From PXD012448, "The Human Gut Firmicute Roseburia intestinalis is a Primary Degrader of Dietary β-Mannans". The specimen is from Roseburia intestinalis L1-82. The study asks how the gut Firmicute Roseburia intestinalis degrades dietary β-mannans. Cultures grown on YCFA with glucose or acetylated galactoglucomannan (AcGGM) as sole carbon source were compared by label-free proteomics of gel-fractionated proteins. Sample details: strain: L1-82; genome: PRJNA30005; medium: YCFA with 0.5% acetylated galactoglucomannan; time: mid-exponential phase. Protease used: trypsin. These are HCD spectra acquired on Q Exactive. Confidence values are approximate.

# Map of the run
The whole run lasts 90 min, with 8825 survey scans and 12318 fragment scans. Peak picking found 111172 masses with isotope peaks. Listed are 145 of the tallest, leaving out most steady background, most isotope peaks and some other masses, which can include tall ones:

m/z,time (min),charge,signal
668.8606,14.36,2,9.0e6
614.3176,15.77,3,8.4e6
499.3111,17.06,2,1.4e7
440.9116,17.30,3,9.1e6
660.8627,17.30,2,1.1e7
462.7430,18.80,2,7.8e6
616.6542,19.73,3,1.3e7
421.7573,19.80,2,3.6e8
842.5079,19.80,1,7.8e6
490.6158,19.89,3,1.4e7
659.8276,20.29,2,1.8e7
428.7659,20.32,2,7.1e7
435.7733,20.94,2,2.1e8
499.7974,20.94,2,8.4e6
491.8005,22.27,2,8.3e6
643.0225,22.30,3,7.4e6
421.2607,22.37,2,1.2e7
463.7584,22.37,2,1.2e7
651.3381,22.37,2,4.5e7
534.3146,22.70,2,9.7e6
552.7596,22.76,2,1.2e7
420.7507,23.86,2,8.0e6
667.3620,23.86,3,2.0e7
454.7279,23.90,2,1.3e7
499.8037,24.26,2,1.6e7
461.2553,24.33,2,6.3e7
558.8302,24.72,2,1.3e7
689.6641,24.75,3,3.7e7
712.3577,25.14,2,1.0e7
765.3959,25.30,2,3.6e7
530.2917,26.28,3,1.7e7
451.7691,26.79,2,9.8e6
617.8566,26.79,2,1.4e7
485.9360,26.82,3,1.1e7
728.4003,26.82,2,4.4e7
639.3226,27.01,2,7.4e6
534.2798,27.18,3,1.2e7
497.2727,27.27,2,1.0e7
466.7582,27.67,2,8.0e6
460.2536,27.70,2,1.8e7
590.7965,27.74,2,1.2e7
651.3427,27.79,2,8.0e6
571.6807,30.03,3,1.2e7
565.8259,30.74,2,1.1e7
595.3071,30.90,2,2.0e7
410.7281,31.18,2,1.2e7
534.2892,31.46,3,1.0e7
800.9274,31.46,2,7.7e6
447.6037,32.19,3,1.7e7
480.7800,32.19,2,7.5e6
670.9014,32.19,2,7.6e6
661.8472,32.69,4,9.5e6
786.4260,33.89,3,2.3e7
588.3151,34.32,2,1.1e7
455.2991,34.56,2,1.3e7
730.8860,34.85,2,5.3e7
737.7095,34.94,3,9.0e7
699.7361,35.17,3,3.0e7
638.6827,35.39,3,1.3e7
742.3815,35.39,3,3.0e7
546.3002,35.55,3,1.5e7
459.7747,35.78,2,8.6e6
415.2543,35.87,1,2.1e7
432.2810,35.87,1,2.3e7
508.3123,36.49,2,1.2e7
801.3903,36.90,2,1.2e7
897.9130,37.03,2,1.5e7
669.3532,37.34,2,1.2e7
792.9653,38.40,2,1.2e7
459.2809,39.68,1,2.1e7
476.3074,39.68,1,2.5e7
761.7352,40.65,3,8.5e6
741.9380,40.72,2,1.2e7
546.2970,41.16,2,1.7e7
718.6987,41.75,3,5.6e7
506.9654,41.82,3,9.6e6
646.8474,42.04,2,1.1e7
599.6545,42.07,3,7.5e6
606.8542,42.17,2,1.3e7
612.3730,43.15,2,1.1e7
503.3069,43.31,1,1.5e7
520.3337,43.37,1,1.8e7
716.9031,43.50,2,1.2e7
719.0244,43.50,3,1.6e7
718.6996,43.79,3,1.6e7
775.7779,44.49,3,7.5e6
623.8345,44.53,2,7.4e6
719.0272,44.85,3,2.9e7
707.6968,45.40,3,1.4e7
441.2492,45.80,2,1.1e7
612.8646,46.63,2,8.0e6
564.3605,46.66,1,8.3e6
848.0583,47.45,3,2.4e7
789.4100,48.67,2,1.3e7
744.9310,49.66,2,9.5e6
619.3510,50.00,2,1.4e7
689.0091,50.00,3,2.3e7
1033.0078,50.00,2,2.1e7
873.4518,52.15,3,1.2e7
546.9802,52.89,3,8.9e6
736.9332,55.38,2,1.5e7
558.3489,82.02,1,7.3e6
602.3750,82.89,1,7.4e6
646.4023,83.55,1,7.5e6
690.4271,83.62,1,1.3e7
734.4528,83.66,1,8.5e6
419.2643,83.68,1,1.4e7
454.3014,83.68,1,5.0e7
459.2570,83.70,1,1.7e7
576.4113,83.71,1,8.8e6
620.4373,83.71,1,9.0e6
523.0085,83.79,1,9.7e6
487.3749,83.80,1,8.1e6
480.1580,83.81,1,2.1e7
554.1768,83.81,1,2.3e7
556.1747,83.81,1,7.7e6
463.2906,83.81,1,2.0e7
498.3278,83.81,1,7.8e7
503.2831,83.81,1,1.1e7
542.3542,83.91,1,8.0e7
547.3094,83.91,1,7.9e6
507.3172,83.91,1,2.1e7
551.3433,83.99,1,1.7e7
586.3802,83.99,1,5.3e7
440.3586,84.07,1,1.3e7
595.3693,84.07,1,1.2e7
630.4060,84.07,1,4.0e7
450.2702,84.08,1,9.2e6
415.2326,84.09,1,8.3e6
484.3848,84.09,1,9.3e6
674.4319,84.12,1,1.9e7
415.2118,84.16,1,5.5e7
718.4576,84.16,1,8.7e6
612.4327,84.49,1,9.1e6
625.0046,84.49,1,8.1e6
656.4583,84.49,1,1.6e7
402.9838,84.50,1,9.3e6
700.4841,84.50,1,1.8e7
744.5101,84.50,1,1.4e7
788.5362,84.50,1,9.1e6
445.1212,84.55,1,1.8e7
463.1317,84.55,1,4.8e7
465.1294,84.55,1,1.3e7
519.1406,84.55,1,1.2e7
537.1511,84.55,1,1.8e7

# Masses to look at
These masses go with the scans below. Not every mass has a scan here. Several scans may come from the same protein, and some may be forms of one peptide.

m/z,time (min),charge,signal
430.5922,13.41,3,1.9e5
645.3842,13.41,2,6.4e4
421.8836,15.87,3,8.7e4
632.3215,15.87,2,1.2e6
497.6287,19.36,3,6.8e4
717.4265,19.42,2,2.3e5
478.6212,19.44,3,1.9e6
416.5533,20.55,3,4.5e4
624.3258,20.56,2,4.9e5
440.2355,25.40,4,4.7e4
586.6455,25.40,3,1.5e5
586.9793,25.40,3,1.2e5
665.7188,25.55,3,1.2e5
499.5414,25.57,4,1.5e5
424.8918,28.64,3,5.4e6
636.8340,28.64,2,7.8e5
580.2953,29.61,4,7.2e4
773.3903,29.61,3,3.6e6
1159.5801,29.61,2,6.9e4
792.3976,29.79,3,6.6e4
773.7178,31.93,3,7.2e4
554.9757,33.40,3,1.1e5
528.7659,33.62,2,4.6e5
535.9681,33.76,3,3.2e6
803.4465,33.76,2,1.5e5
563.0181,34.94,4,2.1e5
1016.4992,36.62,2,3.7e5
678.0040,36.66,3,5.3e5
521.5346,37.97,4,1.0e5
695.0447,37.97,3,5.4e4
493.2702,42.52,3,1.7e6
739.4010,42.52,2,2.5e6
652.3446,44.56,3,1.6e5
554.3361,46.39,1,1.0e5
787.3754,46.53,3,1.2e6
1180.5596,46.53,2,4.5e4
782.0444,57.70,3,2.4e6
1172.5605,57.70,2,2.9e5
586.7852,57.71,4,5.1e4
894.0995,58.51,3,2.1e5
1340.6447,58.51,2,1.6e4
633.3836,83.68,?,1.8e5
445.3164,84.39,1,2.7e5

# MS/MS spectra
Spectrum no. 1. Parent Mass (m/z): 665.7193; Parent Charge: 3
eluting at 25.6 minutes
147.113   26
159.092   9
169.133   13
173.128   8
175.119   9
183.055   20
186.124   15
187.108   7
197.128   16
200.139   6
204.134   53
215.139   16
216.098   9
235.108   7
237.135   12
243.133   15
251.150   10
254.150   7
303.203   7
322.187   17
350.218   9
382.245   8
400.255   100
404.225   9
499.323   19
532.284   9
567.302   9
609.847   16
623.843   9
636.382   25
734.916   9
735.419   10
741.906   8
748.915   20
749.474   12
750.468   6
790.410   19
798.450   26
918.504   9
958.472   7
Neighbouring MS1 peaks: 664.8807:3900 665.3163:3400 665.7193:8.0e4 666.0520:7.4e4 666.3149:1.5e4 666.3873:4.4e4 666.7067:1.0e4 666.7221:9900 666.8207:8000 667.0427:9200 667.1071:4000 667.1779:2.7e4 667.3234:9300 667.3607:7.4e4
Peak assignments: 147.113: y1 | 204.134: y2 | 303.203: y3 | 400.255: y4 | 499.323: y5 | 636.382: y6 | 749.474: y7 | 243.133: b2 | 790.410: b6 | 918.504: b7 | 567.302: b9²⁺ | 623.843: b10²⁺ | 748.915: b12²⁺ | 798.450: b13²⁺ | 186.124: y2-H2O | 187.108: y2-NH3 | 382.245: y4-H2O | 215.139: a2 | 169.133: int. VP-CO | 197.128: int. VP | 216.098: int. TN | 237.135: int. HV | 251.150: int. IH | 254.150: int. PVG | 350.218: int. IHV
Top hit: IEYRLDKTNIIHVPVGK
Assignment confidence: very strong, 99%
Other possibilities: none in contention
From: Large ribosomal subunit protein uL1 (rplA, C7G6S5)

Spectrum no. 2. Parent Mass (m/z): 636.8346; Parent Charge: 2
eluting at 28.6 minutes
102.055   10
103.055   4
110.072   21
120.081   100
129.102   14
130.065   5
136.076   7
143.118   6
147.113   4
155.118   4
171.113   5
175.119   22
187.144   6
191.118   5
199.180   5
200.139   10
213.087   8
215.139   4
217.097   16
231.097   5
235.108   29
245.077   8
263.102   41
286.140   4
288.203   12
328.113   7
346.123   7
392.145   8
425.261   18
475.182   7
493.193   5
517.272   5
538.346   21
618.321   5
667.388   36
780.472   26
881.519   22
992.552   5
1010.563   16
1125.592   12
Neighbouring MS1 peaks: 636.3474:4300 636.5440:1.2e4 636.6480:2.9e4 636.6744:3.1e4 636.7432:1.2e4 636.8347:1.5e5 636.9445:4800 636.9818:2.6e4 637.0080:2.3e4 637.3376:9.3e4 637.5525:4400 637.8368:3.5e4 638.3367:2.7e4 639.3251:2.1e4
Peak assignments: 175.119: y1 | 288.203: y2 | 425.261: y3 | 538.346: y4 | 667.388: y5 | 780.472: y6 | 881.519: y7 | 1010.563: y8 | 1125.592: y9 | 263.102: b2 | 392.145: b3 | 493.193: b4 | 992.552: y8-H2O | 475.182: b4-H2O | 235.108: a2 | 187.144: int. TI-CO | 213.087: int. ET-H2O | 215.139: int. TI | 231.097: int. ET | 245.077: int. DE | 328.113: int. DET-H2O | 346.123: int. DET | 102.055: imm E | 110.072: imm H | 120.081: imm F
Top hit: FDETIELHIR
Assignment confidence: very strong, 99%
Other possibilities: none in contention
From: Large ribosomal subunit protein uL1 (rplA, C7G6S5)

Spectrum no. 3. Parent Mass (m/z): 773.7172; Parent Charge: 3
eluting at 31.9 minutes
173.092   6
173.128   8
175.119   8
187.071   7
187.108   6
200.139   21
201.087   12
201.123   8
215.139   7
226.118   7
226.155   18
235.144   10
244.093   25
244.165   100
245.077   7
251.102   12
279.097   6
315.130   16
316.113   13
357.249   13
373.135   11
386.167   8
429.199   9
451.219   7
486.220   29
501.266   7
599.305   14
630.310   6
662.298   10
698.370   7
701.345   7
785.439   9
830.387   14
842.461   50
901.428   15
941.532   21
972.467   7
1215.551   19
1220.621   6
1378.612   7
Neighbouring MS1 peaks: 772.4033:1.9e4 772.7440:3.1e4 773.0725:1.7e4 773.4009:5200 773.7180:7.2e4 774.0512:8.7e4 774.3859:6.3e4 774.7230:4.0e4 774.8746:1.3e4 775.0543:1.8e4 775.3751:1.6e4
Peak assignments: 244.165: y2 | 357.249: y3 | 785.439: y7 | 842.461: y8 | 941.532: y9 | 501.266: b5 | 630.310: b6 | 701.345: b7 | 830.387: b8 | 901.428: b9 | 451.219: b9²⁺ | 972.467: b10 | 1215.551: b13 | 1378.612: b14 | 226.155: y2-H2O | 173.092: int. EA-CO | 187.071: int. AD | 201.087: int. EA | 244.093: int. GAD | 245.077: int. DE | 251.102: int. DY-CO | 279.097: int. DY | 315.130: int. AGAD | 316.113: int. DEA | 373.135: int. GGEE | 429.199: int. GEEL
Top hit: GTKVDEAQ(+0.98)AAGADYVGGEELIPK
Assignment confidence: very strong, 99%
Other possibilities: none in contention
From: Large ribosomal subunit protein uL1 (rplA, C7G6S5)

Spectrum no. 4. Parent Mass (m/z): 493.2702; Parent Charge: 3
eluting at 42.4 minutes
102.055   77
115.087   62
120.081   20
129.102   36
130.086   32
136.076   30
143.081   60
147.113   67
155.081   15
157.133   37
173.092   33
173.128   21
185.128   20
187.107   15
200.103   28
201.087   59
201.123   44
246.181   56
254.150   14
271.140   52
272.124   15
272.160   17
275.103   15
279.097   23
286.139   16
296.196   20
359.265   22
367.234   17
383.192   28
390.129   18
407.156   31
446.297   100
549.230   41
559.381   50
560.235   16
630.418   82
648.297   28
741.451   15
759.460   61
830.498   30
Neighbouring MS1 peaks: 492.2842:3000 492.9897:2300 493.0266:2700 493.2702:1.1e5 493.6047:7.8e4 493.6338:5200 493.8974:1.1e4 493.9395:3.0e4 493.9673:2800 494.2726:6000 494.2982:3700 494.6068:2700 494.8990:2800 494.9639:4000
Peak assignments: 147.113: y1 | 246.181: y2 | 359.265: y3 | 446.297: y4 | 559.381: y5 | 630.418: y6 | 759.460: y7 | 830.498: y8 | 143.081: b2 | 271.140: b3 | 549.230: b5 | 648.297: b6 | 129.102: y1-H2O | 130.086: y1-NH3 | 741.451: y7-H2O | 115.087: a2 | 157.133: int. AI-CO | 173.092: int. AE-CO | 173.128: int. IS-CO | 185.128: int. AI | 200.103: int. AQ | 201.087: int. AE | 201.123: int. IS | 254.150: int. AIS-H2O | 272.124: int. AEA | 272.160: int. AIS | 279.097: int. YD | 286.139: int. DVA | 407.156: int. QYD | 102.055: imm E | 136.076: imm Y
Top hit: AAQYDVAEAISLVK
Assignment confidence: very strong, 99%
Other possibilities: none in contention
From: Large ribosomal subunit protein uL1 (rplA, C7G6S5)

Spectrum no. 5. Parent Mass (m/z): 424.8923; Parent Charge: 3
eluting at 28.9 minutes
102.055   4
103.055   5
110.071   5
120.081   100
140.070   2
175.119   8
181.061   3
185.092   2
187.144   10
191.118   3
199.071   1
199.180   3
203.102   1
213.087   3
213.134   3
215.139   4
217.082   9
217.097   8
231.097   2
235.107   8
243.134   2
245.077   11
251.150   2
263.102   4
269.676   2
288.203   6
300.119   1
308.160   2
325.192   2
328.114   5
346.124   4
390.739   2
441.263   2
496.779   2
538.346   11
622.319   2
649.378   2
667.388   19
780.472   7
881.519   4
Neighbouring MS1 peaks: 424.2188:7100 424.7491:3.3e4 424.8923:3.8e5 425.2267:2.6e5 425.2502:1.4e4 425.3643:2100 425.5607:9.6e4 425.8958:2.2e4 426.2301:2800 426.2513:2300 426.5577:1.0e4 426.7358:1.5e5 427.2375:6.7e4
The same neutral mass as scan 2, at another charge and at about the same time. Recurring here: that scan's b2, y1, y2, y4, y5, y6 and y7.
Peak assignments: 175.119: y1 | 288.203: y2 | 213.134: y3²⁺ | 538.346: y4 | 269.676: y4²⁺ | 667.388: y5 | 780.472: y6 | 390.739: y6²⁺ | 881.519: y7 | 441.263: y7²⁺ | 263.102: b2 | 649.378: y5-H2O | 325.192: y5-H2O²⁺ | 496.779: y8-H2O²⁺ | 235.107: a2 | 187.144: int. TI-CO | 203.102: int. ET-CO | 213.087: int. ET-H2O | 215.139: int. TI | 217.082: int. DE-CO | 231.097: int. ET | 243.134: int. IE | 245.077: int. DE | 251.150: int. LH | 328.114: int. DET-H2O | 346.124: int. DET | 102.055: imm E | 110.071: imm H | 120.081: imm F
Top hit: FDETIELHIR
Assignment confidence: very strong, 99%
Other possibilities: none in contention
From: Large ribosomal subunit protein uL1 (rplA, C7G6S5)

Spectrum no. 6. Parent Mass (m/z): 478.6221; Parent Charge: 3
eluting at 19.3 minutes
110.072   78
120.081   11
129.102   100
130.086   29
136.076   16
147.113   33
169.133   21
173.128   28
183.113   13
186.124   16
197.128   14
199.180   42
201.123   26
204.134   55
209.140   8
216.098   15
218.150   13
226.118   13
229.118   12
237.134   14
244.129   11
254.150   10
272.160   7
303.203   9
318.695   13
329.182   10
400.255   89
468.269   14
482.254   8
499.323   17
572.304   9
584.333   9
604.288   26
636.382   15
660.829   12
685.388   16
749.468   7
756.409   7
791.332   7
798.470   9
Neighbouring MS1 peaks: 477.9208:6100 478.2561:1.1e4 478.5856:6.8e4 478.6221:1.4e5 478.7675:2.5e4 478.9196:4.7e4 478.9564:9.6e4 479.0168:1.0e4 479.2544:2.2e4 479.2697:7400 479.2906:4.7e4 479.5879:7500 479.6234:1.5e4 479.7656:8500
Relative to scan 1, this peptide measures about 561.29 Da lighter. Recurring here: scan 1's y1, y2, y3, y4, y5, y6 and y7. Moved by the same mass, divided by the ion's charge: that scan's b6 to 229.118 (b2 here), b12²⁺ to 468.269 (b8²⁺ here).
Peak assignments: 147.113: y1 | 204.134: y2 | 303.203: y3 | 400.255: y4 | 499.323: y5 | 636.382: y6 | 318.695: y6²⁺ | 749.468: y7 | 229.118: b2 | 572.304: b5 | 685.388: b6 | 798.470: b7 | 468.269: b8²⁺ | 129.102: y1-H2O | 130.086: y1-NH3 | 186.124: y2-H2O | 201.123: a2 | 169.133: int. VP-CO | 197.128: int. VP | 209.140: int. HV-CO | 216.098: int. TN | 237.134: int. HV | 244.129: int. DK | 254.150: int. PVG | 329.182: int. TNI | 110.072: imm H
Top hit: LDKTNIIHVPVGK
Assignment confidence: very strong, 99%
Other possibilities: none in contention
From: Large ribosomal subunit protein uL1 (rplA, C7G6S5)

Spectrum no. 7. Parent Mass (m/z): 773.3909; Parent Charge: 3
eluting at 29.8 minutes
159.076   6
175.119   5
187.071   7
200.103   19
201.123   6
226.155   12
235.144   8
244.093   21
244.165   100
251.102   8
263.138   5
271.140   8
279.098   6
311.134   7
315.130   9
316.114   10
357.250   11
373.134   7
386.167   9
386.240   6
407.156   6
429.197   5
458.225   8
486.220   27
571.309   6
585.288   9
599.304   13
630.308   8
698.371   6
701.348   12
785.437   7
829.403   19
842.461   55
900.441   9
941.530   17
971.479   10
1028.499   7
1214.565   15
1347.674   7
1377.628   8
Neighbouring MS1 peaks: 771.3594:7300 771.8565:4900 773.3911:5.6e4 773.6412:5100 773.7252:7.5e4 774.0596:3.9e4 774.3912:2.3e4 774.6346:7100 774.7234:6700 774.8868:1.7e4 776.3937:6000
Compared with scan 3, this peptide measures about 0.98 Da lighter. Recurring here: that scan's b6, b7, y2, y3, y7, y8 and y9. Shifted by that mass: scan 3's b8 to 829.403, b9 to 900.441, b10 to 971.479, b13 to 1214.565, b14 to 1377.628.
Peak assignments: 244.165: y2 | 357.250: y3 | 785.437: y7 | 842.461: y8 | 941.530: y9 | 1347.674: y13 | 159.076: b2 | 386.240: b4 | 630.308: b6 | 701.348: b7 | 829.403: b8 | 900.441: b9 | 971.479: b10 | 1028.499: b11 | 1214.565: b13 | 1377.628: b14 | 226.155: y2-H2O | 187.071: int. AD | 200.103: int. AQ | 235.144: int. YV-CO | 244.093: int. GAD | 251.102: int. DY-CO | 263.138: int. YV | 271.140: int. AQA | 279.098: int. DY | 315.130: int. AGAD | 316.114: int. DEA | 373.134: int. GGEE | 407.156: int. GADY | 429.197: int. GEEL
Top hit: GTKVDEAQAAGADYVGGEELIPK
Assignment confidence: very strong, 99%
Other possibilities: none in contention
From: Large ribosomal subunit protein uL1 (rplA, C7G6S5)

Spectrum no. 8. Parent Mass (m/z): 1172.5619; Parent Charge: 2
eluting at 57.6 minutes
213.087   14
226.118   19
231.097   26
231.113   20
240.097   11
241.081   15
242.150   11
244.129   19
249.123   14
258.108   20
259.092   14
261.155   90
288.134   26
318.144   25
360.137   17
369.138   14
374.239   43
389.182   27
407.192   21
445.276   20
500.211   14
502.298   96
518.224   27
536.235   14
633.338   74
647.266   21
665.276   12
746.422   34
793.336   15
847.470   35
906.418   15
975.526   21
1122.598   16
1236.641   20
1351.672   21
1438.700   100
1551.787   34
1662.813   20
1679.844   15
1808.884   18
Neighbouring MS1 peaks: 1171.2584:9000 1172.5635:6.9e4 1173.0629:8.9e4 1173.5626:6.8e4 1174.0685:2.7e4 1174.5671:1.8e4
Peak assignments: 261.155: y2 | 374.239: y3 | 445.276: y4 | 502.298: y5 | 633.338: y6 | 746.422: y7 | 847.470: y8 | 975.526: y9 | 1122.598: y10 | 1236.641: y11 | 1351.672: y12 | 1438.700: y13 | 1551.787: y14 | 1679.844: y15 | 1808.884: y16 | 407.192: b4 | 536.235: b5 | 665.276: b6 | 793.336: b7 | 906.418: b8 | 244.129: y2-NH3 | 1662.813: y15-NH3 | 288.134: b3-H2O | 389.182: b4-H2O | 518.224: b5-H2O | 647.266: b6-H2O | 213.087: int. TE-H2O | 231.097: int. TE | 231.113: int. FT-H2O | 240.097: int. EQ-H2O | 241.081: int. EE-H2O | 242.150: int. QL | 249.123: int. FT | 258.108: int. EQ | 259.092: int. EE | 360.137: int. TEE
Top hit: ASFTEEQLSDNFQTLMGAINK
Assignment confidence: very strong, 99%
Other possibilities: none in contention
From: Large ribosomal subunit protein uL1 (rplA, C7G6S5)

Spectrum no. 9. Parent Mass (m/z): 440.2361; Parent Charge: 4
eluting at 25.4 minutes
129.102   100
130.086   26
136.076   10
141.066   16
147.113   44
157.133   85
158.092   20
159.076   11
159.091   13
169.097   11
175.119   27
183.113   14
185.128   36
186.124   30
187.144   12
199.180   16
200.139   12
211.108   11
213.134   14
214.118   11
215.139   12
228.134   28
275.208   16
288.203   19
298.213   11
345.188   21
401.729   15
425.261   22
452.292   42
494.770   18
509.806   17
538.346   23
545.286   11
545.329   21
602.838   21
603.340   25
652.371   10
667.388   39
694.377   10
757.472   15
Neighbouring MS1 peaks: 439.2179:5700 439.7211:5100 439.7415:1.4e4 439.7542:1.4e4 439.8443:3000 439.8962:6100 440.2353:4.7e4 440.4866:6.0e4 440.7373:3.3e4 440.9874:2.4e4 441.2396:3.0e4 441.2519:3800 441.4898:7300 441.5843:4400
Compared with scan 5, this peptide measures about 485.26 Da heavier. Shared peaks include scan 5's y1, y2, y3²⁺, y4 and y5.
Peak assignments: 175.119: y1 | 288.203: y2 | 425.261: y3 | 213.134: y3²⁺ | 538.346: y4 | 667.388: y5 | 158.092: a2
Top hit: NATAKFDETIELHIR
Assignment confidence: strong, 90%
Other possibilities: none in contention
From: Large ribosomal subunit protein uL1 (rplA, C7G6S5)

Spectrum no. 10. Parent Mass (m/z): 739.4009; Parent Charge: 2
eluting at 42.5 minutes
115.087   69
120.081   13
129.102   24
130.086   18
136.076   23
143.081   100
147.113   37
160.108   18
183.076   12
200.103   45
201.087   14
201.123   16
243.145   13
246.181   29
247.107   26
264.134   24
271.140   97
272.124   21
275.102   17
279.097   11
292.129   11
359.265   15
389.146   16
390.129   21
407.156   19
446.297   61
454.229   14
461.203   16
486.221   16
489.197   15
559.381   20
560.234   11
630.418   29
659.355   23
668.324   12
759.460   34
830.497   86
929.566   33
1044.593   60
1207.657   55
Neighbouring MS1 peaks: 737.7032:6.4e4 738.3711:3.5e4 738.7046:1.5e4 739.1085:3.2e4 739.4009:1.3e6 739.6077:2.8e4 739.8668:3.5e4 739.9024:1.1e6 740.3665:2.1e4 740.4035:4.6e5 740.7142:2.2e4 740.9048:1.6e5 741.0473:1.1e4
The same neutral mass as scan 4, at another charge and at about the same time. The peaks in common include that scan's y1, y2, y3, y4, y5, y6, y7 and y8.
Peak assignments: 147.113: y1 | 246.181: y2 | 359.265: y3 | 446.297: y4 | 559.381: y5 | 630.418: y6 | 759.460: y7 | 830.497: y8 | 929.566: y9 | 1044.593: y10 | 1207.657: y11 | 143.081: b2 | 271.140: b3 | 129.102: y1-H2O | 130.086: y1-NH3 | 659.355: y12-H2O²⁺ | 115.087: a2 | 243.145: a3 | 183.076: int. AE-H2O | 200.103: int. AQ | 201.087: int. AE | 201.123: int. IS | 264.134: int. QY-CO | 272.124: int. AEA | 279.097: int. YD | 292.129: int. QY | 407.156: int. QYD | 136.076: imm Y
Top hit: AAQYDVAEAISLVK
Assignment confidence: very strong, 99%
Other possibilities: none in contention
From: Large ribosomal subunit protein uL1 (rplA, C7G6S5)

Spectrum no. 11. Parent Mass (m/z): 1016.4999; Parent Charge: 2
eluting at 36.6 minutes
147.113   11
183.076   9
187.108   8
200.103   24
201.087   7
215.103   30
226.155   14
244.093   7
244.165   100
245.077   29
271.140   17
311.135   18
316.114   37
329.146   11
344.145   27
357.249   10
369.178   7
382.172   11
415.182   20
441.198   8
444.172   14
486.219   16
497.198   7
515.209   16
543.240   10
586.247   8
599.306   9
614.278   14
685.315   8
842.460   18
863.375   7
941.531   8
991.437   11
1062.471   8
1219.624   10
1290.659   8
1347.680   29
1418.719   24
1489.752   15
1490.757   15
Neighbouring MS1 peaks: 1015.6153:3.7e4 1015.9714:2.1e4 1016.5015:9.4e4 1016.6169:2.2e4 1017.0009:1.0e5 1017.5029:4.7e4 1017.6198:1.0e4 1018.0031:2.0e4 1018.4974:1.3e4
Compared with scan 7, the neutral mass is about 286.17 Da lighter. Recurring here: scan 7's y2, y3, y8, y9 and y13. Shifted by that mass: scan 7's b6 to 344.145 (b3 here), b7 to 415.182 (b4 here), b8 to 543.240 (b5 here), b9 to 614.278 (b6 here), b10 to 685.315 (b7 here).
Peak assignments: 147.113: y1 | 244.165: y2 | 357.249: y3 | 842.460: y8 | 941.531: y9 | 1219.624: y11 | 1290.659: y12 | 1347.680: y13 | 1418.719: y14 | 1489.752: y15 | 215.103: b2 | 344.145: b3 | 415.182: b4 | 543.240: b5 | 614.278: b6 | 685.315: b7 | 226.155: y2-H2O | 187.108: a2 | 183.076: int. EA-H2O | 200.103: int. AQ | 201.087: int. EA | 244.093: int. GAD | 245.077: int. DE | 271.140: int. AQA | 311.135: int. EAQ-H2O | 316.114: int. DEA | 329.146: int. EAQ | 444.172: int. DEAQ | 1490.757: y15 isotope
Top hit: VDEAQAAGADYVGGEELIPK
Assignment confidence: very strong, 99%
Other possibilities: none in contention
From: Large ribosomal subunit protein uL1 (rplA, C7G6S5)

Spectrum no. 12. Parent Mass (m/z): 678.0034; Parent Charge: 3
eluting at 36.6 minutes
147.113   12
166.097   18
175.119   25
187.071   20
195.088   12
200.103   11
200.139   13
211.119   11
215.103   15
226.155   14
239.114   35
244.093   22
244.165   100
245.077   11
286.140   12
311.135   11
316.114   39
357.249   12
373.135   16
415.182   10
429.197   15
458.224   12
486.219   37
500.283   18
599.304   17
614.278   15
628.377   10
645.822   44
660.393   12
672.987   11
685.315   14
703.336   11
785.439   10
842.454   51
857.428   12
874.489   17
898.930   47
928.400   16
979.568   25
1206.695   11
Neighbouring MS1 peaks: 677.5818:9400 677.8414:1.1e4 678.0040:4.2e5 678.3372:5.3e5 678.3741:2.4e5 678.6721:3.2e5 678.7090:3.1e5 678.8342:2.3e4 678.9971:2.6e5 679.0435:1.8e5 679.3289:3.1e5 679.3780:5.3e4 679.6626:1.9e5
Same neutral mass as scan 11, at another charge and at about the same time. The peaks in common include that scan's b2, b4, b6, b7, y1, y2, y3 and y8.
Peak assignments: 147.113: y1 | 244.165: y2 | 357.249: y3 | 785.439: y7 | 842.454: y8 | 215.103: b2 | 415.182: b4 | 614.278: b6 | 685.315: b7 | 928.400: b10 | 226.155: y2-H2O | 200.103: int. AAG | 244.093: int. GAD | 316.114: int. DEA | 373.135: int. GGEE | 429.197: int. GEEL
Top hit: VDEAQAAGADYVGGEELIPK
Assignment confidence: very strong, 98%
Other possibilities: none in contention
From: Large ribosomal subunit protein uL1 (rplA, C7G6S5)
Another precursor seems to contribute: DGIDAEIINIHTIKPIDR, 3+, precursor 678.37. Ions: 175.119: y1 | 286.140: b3 | 500.283: y4 | 628.377: y5 | 979.568: y8 | 1206.695: y10

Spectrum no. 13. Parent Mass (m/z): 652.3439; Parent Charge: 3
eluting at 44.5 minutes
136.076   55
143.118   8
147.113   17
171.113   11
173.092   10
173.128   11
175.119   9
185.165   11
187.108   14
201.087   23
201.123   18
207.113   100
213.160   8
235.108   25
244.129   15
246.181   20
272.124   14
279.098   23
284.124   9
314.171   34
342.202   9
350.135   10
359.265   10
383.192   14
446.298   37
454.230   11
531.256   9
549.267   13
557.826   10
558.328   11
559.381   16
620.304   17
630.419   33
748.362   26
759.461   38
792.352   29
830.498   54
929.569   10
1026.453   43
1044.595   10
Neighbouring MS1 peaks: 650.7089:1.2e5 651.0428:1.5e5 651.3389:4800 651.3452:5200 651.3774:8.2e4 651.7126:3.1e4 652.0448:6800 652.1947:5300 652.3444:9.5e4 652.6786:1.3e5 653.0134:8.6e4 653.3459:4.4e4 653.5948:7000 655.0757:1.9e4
Against scan 4, the neutral mass is about 477.22 Da heavier. Recurring here: that scan's y1, y2, y3, y4, y5, y6, y7 and y8. Shifted by that mass: that scan's b2 to 620.304 (b6 here), b3 to 748.362 (b7 here), b5 to 1026.453 (b9 here).
Peak assignments: 147.113: y1 | 246.181: y2 | 359.265: y3 | 446.298: y4 | 559.381: y5 | 630.419: y6 | 759.461: y7 | 830.498: y8 | 929.569: y9 | 1044.595: y10 | 235.108: b2 | 350.135: b3 | 549.267: b5 | 620.304: b6 | 748.362: b7 | 1026.453: b9 | 531.256: b5-H2O | 207.113: a2 | 143.118: int. VA-CO | 171.113: int. VA | 173.092: int. AE-CO | 173.128: int. IS-CO | 185.165: int. LV-CO | 201.087: int. AE | 201.123: int. IS | 213.160: int. LV | 244.129: int. DK | 272.124: int. AEA | 279.098: int. YD | 314.171: int. EAI | 136.076: imm Y
Top hit: SFDKAAQYDVAEAISLVK
Assignment confidence: very strong, 99%
Other possibilities: none in contention
From: Large ribosomal subunit protein uL1 (rplA, C7G6S5)

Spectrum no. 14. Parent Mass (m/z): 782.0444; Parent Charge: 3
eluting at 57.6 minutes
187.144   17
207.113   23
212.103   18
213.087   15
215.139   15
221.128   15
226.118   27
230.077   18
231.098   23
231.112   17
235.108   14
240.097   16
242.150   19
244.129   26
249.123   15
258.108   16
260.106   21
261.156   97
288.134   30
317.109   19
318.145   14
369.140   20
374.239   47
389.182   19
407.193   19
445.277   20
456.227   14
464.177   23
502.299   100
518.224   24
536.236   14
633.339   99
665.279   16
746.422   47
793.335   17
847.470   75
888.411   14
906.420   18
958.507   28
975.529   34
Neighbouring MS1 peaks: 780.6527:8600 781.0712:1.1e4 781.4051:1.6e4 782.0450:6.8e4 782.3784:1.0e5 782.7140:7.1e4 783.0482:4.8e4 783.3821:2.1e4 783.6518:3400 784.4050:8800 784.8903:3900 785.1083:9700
The same neutral mass as scan 8, at another charge and at about the same time. Shared peaks include scan 8's y2, y3, y4, y5, y6, y7, y8 and y9.
Peak assignments: 261.156: y2 | 374.239: y3 | 445.277: y4 | 502.299: y5 | 633.339: y6 | 746.422: y7 | 847.470: y8 | 975.529: y9 | 407.193: b4 | 536.236: b5 | 665.279: b6 | 793.335: b7 | 906.420: b8 | 244.129: y2-NH3 | 958.507: y9-NH3 | 288.134: b3-H2O | 389.182: b4-H2O | 518.224: b5-H2O | 888.411: b8-H2O | 187.144: int. TL-CO | 207.113: int. SF-CO | 213.087: int. TE-H2O | 215.139: int. TL | 221.128: int. FT-CO | 230.077: int. DN | 231.098: int. TE | 231.112: int. FT-H2O | 235.108: int. SF | 240.097: int. EQ-H2O | 242.150: int. QL | 249.123: int. FT | 258.108: int. EQ | 260.106: int. MGA | 317.109: int. SDN | 464.177: int. SDNF
Top hit: ASFTEEQLSDNFQTLMGAINK
Assignment confidence: very strong, 99%
Other possibilities: none in contention
From: Large ribosomal subunit protein uL1 (rplA, C7G6S5)

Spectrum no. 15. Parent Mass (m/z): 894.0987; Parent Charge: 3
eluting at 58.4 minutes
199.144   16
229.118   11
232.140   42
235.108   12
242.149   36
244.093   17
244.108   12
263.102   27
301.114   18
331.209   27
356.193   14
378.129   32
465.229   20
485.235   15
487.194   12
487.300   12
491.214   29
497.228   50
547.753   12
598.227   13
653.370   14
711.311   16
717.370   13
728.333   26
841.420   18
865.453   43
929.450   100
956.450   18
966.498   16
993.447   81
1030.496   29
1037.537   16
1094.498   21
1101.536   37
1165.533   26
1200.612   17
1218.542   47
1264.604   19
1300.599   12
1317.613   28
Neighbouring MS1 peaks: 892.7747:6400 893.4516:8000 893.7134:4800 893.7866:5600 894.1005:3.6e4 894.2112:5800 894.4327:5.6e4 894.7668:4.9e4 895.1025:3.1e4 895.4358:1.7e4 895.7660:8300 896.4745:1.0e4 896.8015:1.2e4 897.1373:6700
Peak assignments: 232.140: y2 | 331.209: y3 | 487.300: y5 | 993.447: y9 | 497.228: y9²⁺ | 1094.498: y10 | 547.753: y10²⁺ | 1165.533: y11 | 1264.604: y12 | 242.149: b2 | 356.193: b3 | 485.235: b4 | 728.333: b6 | 841.420: b7 | 956.450: b8 | 1218.542: b10 | 1317.613: b11 | 717.370: y7-CH4SO | 929.450: y9-CH4SO | 465.229: y9-CH4SO²⁺ | 1030.496: y10-CH4SO | 1101.536: y11-CH4SO | 1200.612: y12-CH4SO | 711.311: b6-NH3 | 199.144: int. VV | 229.118: int. LD | 235.108: int. DF-CO | 244.093: int. NE | 244.108: int. GW | 263.102: int. DF | 301.114: int. NEG | 378.129: int. DFD | 487.194: int. NEGW | 491.214: int. LDFD
Top hit: IQNEGWLDFDVVVATPDM(+15.99)M(+15.99)GVVGR
Assignment confidence: very strong, 99%
Other possibilities: none in contention
From: Large ribosomal subunit protein uL1 (rplA, C7G6S5)

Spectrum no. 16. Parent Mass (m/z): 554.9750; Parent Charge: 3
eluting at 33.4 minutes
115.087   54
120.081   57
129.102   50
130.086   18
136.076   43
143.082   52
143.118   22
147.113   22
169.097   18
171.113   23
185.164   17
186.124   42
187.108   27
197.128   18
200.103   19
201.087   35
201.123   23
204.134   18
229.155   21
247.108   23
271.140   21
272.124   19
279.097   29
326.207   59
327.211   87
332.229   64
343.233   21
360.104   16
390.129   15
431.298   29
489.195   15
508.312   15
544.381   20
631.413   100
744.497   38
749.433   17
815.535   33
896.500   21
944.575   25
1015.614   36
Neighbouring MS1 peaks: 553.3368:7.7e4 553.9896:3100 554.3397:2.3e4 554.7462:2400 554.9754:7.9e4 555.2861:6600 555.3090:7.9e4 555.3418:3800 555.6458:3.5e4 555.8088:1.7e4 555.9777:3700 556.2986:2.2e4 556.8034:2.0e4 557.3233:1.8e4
Relative to scan 4, this peptide measures about 185.11 Da heavier. Shared peaks include scan 4's b2, b3 and y1. Moved by the same mass: that scan's y2 to 431.298 (y3 here), y3 to 544.381 (y4 here), y4 to 631.413 (y5 here), y5 to 744.497 (y6 here), y6 to 815.535 (y7 here).
Peak assignments: 147.113: y1 | 332.229: y2 | 431.298: y3 | 544.381: y4 | 631.413: y5 | 744.497: y6 | 815.535: y7 | 944.575: y8 | 1015.614: y9 | 508.312: y9²⁺ | 143.082: b2 | 271.140: b3 | 129.102: y1-H2O | 130.086: y1-NH3 | 115.087: a2 | 143.118: int. VA-CO | 171.113: int. VA | 200.103: int. AQ | 201.087: int. AE | 201.123: int. IS | 272.124: int. AEA | 279.097: int. YD | 136.076: imm Y
Top hit: AAQYDVAEAISLVK(+57.02)K
Assignment confidence: moderate, 70%
Other possibilities: AAQYDVAEAISLVKK(+57.02) (very weak, 5%)
Same sequence; the site is what is uncertain.
From: Large ribosomal subunit protein uL1 (rplA, C7G6S5), if the peptide is right

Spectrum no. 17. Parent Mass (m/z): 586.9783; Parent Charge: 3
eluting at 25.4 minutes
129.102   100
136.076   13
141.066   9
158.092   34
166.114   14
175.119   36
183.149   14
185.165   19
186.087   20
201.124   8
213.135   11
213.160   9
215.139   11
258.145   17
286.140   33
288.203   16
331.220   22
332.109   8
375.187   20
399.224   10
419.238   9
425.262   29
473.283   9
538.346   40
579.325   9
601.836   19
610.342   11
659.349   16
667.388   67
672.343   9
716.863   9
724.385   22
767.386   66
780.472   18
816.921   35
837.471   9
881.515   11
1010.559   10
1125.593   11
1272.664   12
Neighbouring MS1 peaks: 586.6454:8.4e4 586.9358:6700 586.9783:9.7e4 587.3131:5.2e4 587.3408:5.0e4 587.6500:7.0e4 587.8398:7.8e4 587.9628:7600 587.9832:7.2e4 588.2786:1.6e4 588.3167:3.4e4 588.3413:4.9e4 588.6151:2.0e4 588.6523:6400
Peak assignments: 175.119: y1 | 288.203: y2 | 425.262: y3 | 213.135: y3²⁺ | 538.346: y4 | 667.388: y5 | 780.472: y6 | 881.515: y7 | 1010.559: y8 | 1125.593: y9 | 1272.664: y10 | 186.087: b2 | 158.092: a2
Top hit: NATAKFDETIELHIR isolated at M+1
Assignment confidence: very strong, 99%
Other possibilities: none in contention
From: Large ribosomal subunit protein uL1 (rplA, C7G6S5)

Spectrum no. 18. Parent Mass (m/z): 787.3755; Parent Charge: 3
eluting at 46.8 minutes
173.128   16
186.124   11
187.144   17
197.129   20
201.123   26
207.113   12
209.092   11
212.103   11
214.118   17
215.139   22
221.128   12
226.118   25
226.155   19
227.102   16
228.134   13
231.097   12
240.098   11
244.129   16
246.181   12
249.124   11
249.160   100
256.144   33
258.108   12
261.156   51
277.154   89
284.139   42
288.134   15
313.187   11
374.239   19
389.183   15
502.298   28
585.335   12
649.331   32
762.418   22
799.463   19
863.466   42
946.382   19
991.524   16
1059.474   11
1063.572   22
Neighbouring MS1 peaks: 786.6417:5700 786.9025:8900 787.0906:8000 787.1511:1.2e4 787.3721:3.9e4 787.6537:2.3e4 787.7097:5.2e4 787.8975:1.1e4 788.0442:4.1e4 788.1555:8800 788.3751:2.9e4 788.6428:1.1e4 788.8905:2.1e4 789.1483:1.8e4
Against scan 14, the neutral mass is about 15.99 Da heavier. Shared peaks include that scan's y2, y3 and y5. Moved by the same mass: that scan's y6 to 649.331, y7 to 762.418, y8 to 863.466, y9 to 991.524.
Peak assignments: 261.156: y2 | 374.239: y3 | 502.298: y5 | 649.331: y6 | 762.418: y7 | 863.466: y8 | 991.524: y9 | 244.129: y2-NH3 | 585.335: y6-CH4SO | 799.463: y8-CH4SO | 288.134: b3-H2O | 389.183: b4-H2O
Top hit: ASFTEEQLSDNFQTLM(+15.99)GAINK
Assignment confidence: strong, 90%
Other possibilities: none in contention
From: Large ribosomal subunit protein uL1 (rplA, C7G6S5)

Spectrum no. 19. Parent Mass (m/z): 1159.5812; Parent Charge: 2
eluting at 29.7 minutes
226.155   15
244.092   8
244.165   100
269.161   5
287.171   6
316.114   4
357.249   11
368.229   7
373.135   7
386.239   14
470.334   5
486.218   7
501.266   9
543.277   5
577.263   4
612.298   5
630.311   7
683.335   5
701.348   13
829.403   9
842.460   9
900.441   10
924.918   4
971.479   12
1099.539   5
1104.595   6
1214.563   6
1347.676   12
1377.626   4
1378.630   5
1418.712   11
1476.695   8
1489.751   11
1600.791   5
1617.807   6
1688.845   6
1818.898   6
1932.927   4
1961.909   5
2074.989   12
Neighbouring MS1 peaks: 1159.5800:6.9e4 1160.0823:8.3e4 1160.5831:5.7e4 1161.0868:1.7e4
Same neutral mass as scan 7, at another charge and at about the same time. Shared peaks include that scan's b9, b10, b13, b14, y2, y3, y8 and y13.
Peak assignments: 244.165: y2 | 357.249: y3 | 470.334: y4 | 842.460: y8 | 1104.595: y10 | 1347.676: y13 | 1418.712: y14 | 1489.751: y15 | 1617.807: y16 | 1688.845: y17 | 1932.927: y19 | 287.171: b3 | 386.239: b4 | 501.266: b5 | 630.311: b6 | 701.348: b7 | 829.403: b8 | 900.441: b9 | 971.479: b10 | 1099.539: b12 | 1214.563: b13 | 1377.626: b14 | 1476.695: b15 | 924.918: b19²⁺ | 1961.909: b20 | 2074.989: b21 | 226.155: y2-H2O | 1600.791: y16-NH3 | 269.161: b3-H2O | 368.229: b4-H2O | 612.298: b6-H2O | 683.335: b7-H2O | 244.092: int. GAD | 316.114: int. DEA | 373.135: int. GGEE | 1378.630: b14 isotope
Top hit: GTKVDEAQAAGADYVGGEELIPK
Assignment confidence: very strong, 99%
Other possibilities: none in contention
From: Large ribosomal subunit protein uL1 (rplA, C7G6S5)

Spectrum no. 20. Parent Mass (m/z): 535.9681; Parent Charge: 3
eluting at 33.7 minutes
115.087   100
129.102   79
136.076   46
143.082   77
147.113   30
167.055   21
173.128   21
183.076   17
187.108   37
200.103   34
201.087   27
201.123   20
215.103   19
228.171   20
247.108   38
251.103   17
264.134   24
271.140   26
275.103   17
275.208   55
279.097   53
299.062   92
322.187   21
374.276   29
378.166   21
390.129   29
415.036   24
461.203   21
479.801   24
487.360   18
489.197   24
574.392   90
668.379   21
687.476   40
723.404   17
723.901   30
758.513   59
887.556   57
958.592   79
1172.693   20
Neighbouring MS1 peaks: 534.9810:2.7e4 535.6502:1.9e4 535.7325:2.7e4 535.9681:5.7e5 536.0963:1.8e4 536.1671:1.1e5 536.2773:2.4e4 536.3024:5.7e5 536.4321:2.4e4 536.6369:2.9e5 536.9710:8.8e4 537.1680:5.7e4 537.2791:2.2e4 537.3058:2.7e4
Relative to scan 4, this peptide measures about 128.09 Da heavier. The peaks in common include scan 4's b2, b3 and y1. Moved by the same mass: that scan's y2 to 374.276 (y3 here), y3 to 487.360 (y4 here), y4 to 574.392 (y5 here), y5 to 687.476 (y6 here), y6 to 758.513 (y7 here).
Peak assignments: 147.113: y1 | 275.208: y2 | 374.276: y3 | 487.360: y4 | 574.392: y5 | 687.476: y6 | 758.513: y7 | 887.556: y8 | 958.592: y9 | 479.801: y9²⁺ | 1172.693: y11 | 668.379: y12²⁺ | 143.082: b2 | 271.140: b3 | 129.102: y1-H2O | 723.404: y13-H2O²⁺ | 723.901: y13-NH3²⁺ | 115.087: a2 | 173.128: int. IS-CO | 183.076: int. AE-H2O | 187.108: int. DV-CO | 200.103: int. AQ | 201.087: int. AE | 201.123: int. IS | 215.103: int. DV | 228.171: int. VK | 251.103: int. YD-CO | 279.097: int. YD | 378.166: int. YDV | 136.076: imm Y
Top hit: AAQYDVAEAISLVKK
Assignment confidence: very strong, 99%
Other possibilities: none in contention
From: Large ribosomal subunit protein uL1 (rplA, C7G6S5)

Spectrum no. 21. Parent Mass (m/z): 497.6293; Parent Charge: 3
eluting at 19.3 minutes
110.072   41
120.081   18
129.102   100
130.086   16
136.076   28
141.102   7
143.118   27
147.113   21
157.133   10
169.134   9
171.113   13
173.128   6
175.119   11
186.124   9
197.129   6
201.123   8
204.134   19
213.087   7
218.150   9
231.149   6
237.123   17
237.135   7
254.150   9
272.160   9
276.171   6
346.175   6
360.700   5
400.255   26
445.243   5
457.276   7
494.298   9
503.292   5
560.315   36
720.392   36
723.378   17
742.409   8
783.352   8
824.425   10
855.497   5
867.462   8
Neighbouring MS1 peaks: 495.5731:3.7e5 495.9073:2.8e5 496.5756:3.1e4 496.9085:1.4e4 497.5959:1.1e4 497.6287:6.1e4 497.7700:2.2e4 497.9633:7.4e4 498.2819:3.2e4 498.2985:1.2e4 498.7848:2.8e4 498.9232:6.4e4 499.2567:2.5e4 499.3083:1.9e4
Relative to scan 6, this peptide measures about 57.02 Da heavier. Recurring here: scan 6's y1, y2 and y4. Shifted by that mass: scan 6's b6 to 742.409, b7 to 855.497.
Peak assignments: 147.113: y1 | 204.134: y2 | 400.255: y4 | 171.113: b1 | 742.409: b6 | 855.497: b7 | 129.102: y1-H2O | 130.086: y1-NH3 | 186.124: y2-H2O | 143.118: a1 | 254.150: int. PVG | 457.276: int. KTNI | 110.072: imm H
Top hit: (+57.02)-LDKTNIIHVPVGK
Assignment confidence: moderate, 70%
Other possibilities: LDK(+57.02)TNIIHVPVGK (very weak, 10%)
Same sequence; the site is what is uncertain.
From: Large ribosomal subunit protein uL1 (rplA, C7G6S5)

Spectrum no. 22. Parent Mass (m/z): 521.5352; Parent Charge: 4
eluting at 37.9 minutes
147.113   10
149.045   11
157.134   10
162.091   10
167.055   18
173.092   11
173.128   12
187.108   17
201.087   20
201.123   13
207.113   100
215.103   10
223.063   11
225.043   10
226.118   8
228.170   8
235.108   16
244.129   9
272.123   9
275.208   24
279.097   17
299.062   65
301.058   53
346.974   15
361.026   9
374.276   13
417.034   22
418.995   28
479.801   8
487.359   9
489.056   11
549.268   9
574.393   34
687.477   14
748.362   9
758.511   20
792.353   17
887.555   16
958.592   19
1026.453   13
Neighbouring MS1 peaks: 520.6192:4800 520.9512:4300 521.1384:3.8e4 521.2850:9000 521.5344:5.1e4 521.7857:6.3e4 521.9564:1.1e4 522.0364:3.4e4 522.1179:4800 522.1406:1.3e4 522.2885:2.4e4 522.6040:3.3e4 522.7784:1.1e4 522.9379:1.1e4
Compared with scan 13, this peptide measures about 128.10 Da heavier. The peaks in common include scan 13's b2, b5, b7, b9 and y1. Moved by the same mass: that scan's y2 to 374.276 (y3 here), y3 to 487.359 (y4 here), y4 to 574.393 (y5 here), y5 to 687.477 (y6 here), y6 to 758.511 (y7 here).
Peak assignments: 147.113: y1 | 275.208: y2 | 374.276: y3 | 487.359: y4 | 574.393: y5 | 687.477: y6 | 758.511: y7 | 887.555: y8 | 958.592: y9 | 479.801: y9²⁺ | 235.108: b2 | 549.268: b5 | 748.362: b7 | 1026.453: b9 | 207.113: a2 | 173.092: int. AE-CO | 173.128: int. IS-CO | 187.108: int. DV-CO | 201.087: int. AE | 201.123: int. IS | 215.103: int. DV | 228.170: int. VK | 244.129: int. DK | 272.123: int. AEA | 279.097: int. YD
Top hit: SFDKAAQYDVAEAISLVKK
Assignment confidence: very strong, 99%
Other possibilities: none in contention
From: Large ribosomal subunit protein uL1 (rplA, C7G6S5)

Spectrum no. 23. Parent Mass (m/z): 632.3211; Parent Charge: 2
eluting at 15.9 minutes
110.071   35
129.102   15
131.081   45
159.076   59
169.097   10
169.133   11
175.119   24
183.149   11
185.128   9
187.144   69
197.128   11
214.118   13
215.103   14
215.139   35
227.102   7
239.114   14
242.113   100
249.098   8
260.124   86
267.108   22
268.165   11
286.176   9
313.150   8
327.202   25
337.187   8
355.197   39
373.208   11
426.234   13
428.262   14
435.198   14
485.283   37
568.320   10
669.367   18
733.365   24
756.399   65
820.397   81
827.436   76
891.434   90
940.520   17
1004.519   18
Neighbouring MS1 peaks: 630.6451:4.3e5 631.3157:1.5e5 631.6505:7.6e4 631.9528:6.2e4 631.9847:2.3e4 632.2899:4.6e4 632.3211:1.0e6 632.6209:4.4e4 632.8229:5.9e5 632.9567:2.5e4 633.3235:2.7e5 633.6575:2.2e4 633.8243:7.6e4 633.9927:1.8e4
Peak assignments: 175.119: y1 | 428.262: y4 | 485.283: y5 | 733.365: y7 | 820.397: y8 | 891.434: y9 | 1004.519: y10 | 159.076: b2 | 260.124: b3 | 373.208: b4 | 568.320: y6-CH4SO | 669.367: y7-CH4SO | 756.399: y8-CH4SO | 827.436: y9-CH4SO | 940.520: y10-CH4SO | 242.113: b3-H2O | 355.197: b4-H2O | 426.234: b5-H2O | 131.081: a2 | 185.128: int. LA | 187.144: int. TL-CO | 197.128: int. TL-H2O | 215.139: int. TL | 268.165: int. ATL-H2O | 286.176: int. ATL
Top hit: SATLASTM(+15.99)GPGVR
Assignment confidence: very strong, 99%
Other possibilities: none in contention
From: Large ribosomal subunit protein uL1 (rplA, C7G6S5)

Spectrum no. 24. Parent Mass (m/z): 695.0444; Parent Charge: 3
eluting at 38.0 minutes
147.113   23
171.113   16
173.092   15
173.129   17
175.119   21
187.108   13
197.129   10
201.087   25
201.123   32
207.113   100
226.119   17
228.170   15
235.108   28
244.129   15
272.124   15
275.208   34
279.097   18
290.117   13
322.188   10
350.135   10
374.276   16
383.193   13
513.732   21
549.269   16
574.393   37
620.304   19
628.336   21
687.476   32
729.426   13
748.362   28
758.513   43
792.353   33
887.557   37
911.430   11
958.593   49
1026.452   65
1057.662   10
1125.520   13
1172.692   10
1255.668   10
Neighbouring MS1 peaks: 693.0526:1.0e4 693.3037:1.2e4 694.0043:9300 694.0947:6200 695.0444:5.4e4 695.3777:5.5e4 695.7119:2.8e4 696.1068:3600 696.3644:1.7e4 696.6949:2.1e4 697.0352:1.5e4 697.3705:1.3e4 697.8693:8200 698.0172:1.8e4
Same neutral mass as scan 22, in a different charge state and at about the same time. The peaks in common include scan 22's y1, y2, y3, y5, y6, y7, y8 and y9.
Peak assignments: 147.113: y1 | 275.208: y2 | 374.276: y3 | 574.393: y5 | 687.476: y6 | 758.513: y7 | 887.557: y8 | 958.593: y9 | 1057.662: y10 | 1172.692: y11 | 235.108: b2 | 350.135: b3 | 549.269: b5 | 620.304: b6 | 748.362: b7 | 911.430: b8 | 1026.452: b9 | 513.732: b9²⁺ | 1125.520: b10 | 207.113: a2 | 171.113: int. VA | 173.092: int. AE-CO | 173.129: int. IS-CO | 201.087: int. AE | 201.123: int. IS | 228.170: int. VK | 244.129: int. DK | 272.124: int. AEA | 279.097: int. YD
Top hit: SFDKAAQYDVAEAISLVKK
Assignment confidence: very strong, 99%
Other possibilities: none in contention
From: Large ribosomal subunit protein uL1 (rplA, C7G6S5)

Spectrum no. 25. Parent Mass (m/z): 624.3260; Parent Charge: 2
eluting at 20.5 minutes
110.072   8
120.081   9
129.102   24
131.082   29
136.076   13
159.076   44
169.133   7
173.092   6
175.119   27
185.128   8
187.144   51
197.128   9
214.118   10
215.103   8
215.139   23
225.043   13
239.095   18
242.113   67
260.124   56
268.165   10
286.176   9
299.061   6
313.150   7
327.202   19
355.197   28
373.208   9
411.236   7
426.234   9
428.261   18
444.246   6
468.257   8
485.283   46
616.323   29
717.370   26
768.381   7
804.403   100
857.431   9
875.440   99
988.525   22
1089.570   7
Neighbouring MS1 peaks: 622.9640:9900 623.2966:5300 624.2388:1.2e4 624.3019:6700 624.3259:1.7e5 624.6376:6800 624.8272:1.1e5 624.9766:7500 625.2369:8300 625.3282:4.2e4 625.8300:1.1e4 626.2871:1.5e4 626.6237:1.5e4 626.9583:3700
Relative to scan 23, the neutral mass is about 15.99 Da lighter. Shared peaks include that scan's b2, b3, b4, y1, y4 and y5. Shifted by that mass: scan 23's y7 to 717.370, y8 to 804.403, y9 to 875.440, y10 to 988.525.
Peak assignments: 175.119: y1 | 428.261: y4 | 485.283: y5 | 616.323: y6 | 717.370: y7 | 804.403: y8 | 875.440: y9 | 988.525: y10 | 1089.570: y11 | 159.076: b2 | 260.124: b3 | 373.208: b4 | 444.246: b5 | 411.236: y4-NH3 | 468.257: y5-NH3 | 857.431: y9-H2O | 242.113: b3-H2O | 355.197: b4-H2O | 426.234: b5-H2O | 131.082: a2 | 173.092: int. AT | 185.128: int. LA | 187.144: int. TL-CO | 197.128: int. TL-H2O | 215.139: int. TL | 268.165: int. ATL-H2O | 286.176: int. ATL
Top hit: SATLASTMGPGVR
Assignment confidence: very strong, 99%
Other possibilities: none in contention
From: Large ribosomal subunit protein uL1 (rplA, C7G6S5)

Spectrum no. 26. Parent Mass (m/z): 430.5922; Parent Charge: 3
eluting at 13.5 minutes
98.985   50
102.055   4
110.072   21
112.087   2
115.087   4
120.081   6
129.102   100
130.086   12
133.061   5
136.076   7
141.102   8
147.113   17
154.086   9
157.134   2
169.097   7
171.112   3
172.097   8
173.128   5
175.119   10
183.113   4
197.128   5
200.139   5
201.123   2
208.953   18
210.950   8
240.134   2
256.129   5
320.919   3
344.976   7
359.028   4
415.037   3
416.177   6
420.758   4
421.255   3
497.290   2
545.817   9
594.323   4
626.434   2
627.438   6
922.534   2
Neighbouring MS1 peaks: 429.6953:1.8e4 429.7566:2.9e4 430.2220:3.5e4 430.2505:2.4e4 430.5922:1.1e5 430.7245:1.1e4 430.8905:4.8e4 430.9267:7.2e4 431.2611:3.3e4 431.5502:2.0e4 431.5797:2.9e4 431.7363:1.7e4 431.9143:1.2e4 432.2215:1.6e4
Peak assignments: 147.113: y1 | 594.323: y5 | 922.534: y8 | 497.290: y9²⁺ | 545.817: y10²⁺ | 200.139: b2 | 129.102: y1-H2O | 130.086: y1-NH3 | 183.113: b2-NH3 | 136.076: imm Y
Top hit: AKPASLKGQYVK
Assignment confidence: strong, 90%
Other possibilities: none in contention
From: Large ribosomal subunit protein uL1 (rplA, C7G6S5)

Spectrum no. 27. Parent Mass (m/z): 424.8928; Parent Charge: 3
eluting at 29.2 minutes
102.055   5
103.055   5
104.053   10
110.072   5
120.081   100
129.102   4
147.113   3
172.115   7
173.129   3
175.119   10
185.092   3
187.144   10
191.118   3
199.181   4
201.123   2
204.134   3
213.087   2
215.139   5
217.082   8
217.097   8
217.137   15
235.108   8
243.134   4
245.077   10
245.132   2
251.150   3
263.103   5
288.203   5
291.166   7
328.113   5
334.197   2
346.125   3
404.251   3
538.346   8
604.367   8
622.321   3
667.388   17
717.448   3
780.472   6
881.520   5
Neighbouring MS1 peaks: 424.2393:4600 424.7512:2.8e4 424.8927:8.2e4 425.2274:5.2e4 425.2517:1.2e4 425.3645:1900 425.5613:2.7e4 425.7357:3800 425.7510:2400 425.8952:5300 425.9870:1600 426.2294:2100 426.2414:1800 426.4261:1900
The same precursor as scan 5 and at about the same time. The peaks in common include scan 5's b2, y1, y2, y4, y5, y6 and y7.
Peak assignments: 175.119: y1 | 288.203: y2 | 538.346: y4 | 667.388: y5 | 334.197: y5²⁺ | 780.472: y6 | 881.520: y7 | 263.103: b2 | 235.108: a2 | 187.144: int. TI-CO | 215.139: int. TI | 217.082: int. DE-CO | 243.134: int. IE | 245.077: int. DE | 251.150: int. LH | 328.113: int. DET-H2O | 346.125: int. DET | 102.055: imm E | 110.072: imm H | 120.081: imm F
Top hit: FDETIELHIR
Assignment confidence: very strong, 99%
Other possibilities: none in contention
From: Large ribosomal subunit protein uL1 (rplA, C7G6S5)

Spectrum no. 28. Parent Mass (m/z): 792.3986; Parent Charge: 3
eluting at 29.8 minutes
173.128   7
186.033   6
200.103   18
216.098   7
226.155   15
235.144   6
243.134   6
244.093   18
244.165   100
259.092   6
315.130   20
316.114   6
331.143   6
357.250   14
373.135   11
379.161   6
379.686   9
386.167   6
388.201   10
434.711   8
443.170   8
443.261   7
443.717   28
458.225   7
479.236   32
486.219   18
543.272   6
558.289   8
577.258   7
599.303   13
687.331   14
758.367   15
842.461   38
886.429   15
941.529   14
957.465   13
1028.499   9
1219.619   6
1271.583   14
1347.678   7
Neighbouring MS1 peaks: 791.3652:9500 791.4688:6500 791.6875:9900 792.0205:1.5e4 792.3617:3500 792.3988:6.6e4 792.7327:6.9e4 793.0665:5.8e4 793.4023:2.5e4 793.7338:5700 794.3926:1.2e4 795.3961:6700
Relative to scan 7, this peptide measures about 57.02 Da heavier. Recurring here: scan 7's y2, y3, y8, y9 and y13. Shifted by that mass: scan 7's b2 to 216.098, b4 to 443.261, b6 to 687.331, b7 to 758.367, b8 to 886.429.
Peak assignments: 244.165: y2 | 357.250: y3 | 842.461: y8 | 941.529: y9 | 1219.619: y11 | 1347.678: y13 | 216.098: b2 | 443.261: b4 | 558.289: b5 | 687.331: b6 | 758.367: b7 | 379.686: b7²⁺ | 886.429: b8 | 443.717: b8²⁺ | 957.465: b9 | 479.236: b9²⁺ | 1028.499: b10 | 1271.583: b13 | 226.155: y2-H2O | 434.711: b8-H2O²⁺ | 200.103: int. AQ | 243.134: int. EL | 244.093: int. GAD | 259.092: int. EE | 315.130: int. AGAD | 316.114: int. DEA | 373.135: int. GGEE
Top hit: (+57.02)-GTKVDEAQAAGADYVGGEELIPK
Assignment confidence: moderate, 70%
Other possibilities: none in contention
From: Large ribosomal subunit protein uL1 (rplA, C7G6S5), if the peptide is right

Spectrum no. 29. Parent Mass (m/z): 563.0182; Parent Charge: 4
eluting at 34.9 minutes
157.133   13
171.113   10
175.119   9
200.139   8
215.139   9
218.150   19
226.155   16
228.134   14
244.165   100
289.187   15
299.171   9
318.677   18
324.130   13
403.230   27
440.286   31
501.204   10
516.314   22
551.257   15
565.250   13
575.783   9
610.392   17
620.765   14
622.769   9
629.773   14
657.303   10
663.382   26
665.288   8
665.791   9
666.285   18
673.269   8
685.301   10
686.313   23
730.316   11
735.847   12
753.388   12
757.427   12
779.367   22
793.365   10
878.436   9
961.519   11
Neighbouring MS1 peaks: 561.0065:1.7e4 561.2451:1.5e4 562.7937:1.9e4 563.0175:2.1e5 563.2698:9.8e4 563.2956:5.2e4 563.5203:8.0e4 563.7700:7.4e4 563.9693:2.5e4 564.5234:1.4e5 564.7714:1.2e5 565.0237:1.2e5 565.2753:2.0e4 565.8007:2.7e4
Peak assignments: none made
Top hit: unidentified
Some peaks fit a peptide that may have been co-isolated: YGFM(+15.99)GIPVPK, 2+, precursor 562.80. Ions: 244.165: y2 | 440.286: y4 | 610.392: y6 | 685.301: b6 | 757.427: y7 | 961.519: y9

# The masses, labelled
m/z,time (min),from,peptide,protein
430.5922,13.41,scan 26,AKPASLKGQYVK,rplA
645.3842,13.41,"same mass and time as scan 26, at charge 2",AKPASLKGQYVK,rplA
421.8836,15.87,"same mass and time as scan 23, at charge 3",SATLASTM(+15.99)GPGVR,rplA
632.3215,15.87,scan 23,SATLASTM(+15.99)GPGVR,rplA
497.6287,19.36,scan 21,(+57.02)-LDKTNIIHVPVGK (site uncertain),rplA
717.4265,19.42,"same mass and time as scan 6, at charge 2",LDKTNIIHVPVGK,rplA
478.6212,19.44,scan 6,LDKTNIIHVPVGK,rplA
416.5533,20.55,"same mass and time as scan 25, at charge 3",SATLASTMGPGVR,rplA
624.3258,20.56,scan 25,SATLASTMGPGVR,rplA
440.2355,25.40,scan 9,NATAKFDETIELHIR,rplA
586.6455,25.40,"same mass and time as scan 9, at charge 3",NATAKFDETIELHIR,rplA
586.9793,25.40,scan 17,NATAKFDETIELHIR isolated at M+1,rplA
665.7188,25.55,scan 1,IEYRLDKTNIIHVPVGK,rplA
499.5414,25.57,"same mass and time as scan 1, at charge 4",IEYRLDKTNIIHVPVGK,rplA
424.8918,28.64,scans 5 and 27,FDETIELHIR,rplA
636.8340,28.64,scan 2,FDETIELHIR,rplA
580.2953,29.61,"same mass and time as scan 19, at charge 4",GTKVDEAQAAGADYVGGEELIPK,rplA
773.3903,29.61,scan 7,GTKVDEAQAAGADYVGGEELIPK,rplA
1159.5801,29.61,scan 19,GTKVDEAQAAGADYVGGEELIPK,rplA
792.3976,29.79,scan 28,(+57.02)-GTKVDEAQAAGADYVGGEELIPK (uncertain),"rplA, if the peptide is right"
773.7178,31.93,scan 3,GTKVDEAQ(+0.98)AAGADYVGGEELIPK,rplA
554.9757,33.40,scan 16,AAQYDVAEAISLVK(+57.02)K (uncertain),"rplA, if the peptide is right"
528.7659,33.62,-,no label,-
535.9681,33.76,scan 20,AAQYDVAEAISLVKK,rplA
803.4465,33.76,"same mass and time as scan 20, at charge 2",AAQYDVAEAISLVKK,rplA
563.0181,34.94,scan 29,no label,-
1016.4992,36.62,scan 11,VDEAQAAGADYVGGEELIPK,rplA
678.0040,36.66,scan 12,VDEAQAAGADYVGGEELIPK,rplA
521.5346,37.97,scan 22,SFDKAAQYDVAEAISLVKK,rplA
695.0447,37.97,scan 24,SFDKAAQYDVAEAISLVKK,rplA
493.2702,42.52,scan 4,AAQYDVAEAISLVK,rplA
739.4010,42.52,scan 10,AAQYDVAEAISLVK,rplA
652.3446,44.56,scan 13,SFDKAAQYDVAEAISLVK,rplA
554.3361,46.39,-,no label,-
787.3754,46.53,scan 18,ASFTEEQLSDNFQTLM(+15.99)GAINK,rplA
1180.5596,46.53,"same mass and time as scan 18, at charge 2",ASFTEEQLSDNFQTLM(+15.99)GAINK,rplA
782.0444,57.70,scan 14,ASFTEEQLSDNFQTLMGAINK,rplA
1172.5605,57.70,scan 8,ASFTEEQLSDNFQTLMGAINK,rplA
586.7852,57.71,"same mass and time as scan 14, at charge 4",ASFTEEQLSDNFQTLMGAINK,rplA
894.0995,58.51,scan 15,IQNEGWLDFDVVVATPDM(+15.99)M(+15.99)GVVGR,rplA
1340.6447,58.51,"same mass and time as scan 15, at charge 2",IQNEGWLDFDVVVATPDM(+15.99)M(+15.99)GVVGR,rplA
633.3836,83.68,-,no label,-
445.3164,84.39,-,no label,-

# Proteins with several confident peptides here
- Scans 1, 2, 3, 4, 5, 6, 7, 8, 9, 10, 11, 12, 13, 14, 15, 17, 18, 19, 20, 21, 22, 23, 24, 25, 26 and 27: 14 peptides of Large ribosomal subunit protein uL1 (rplA, C7G6S5). These scans cover residues 13-46, 80-126 and 161-223 of its 231 residues. Scans 16 and 28 may belong here too.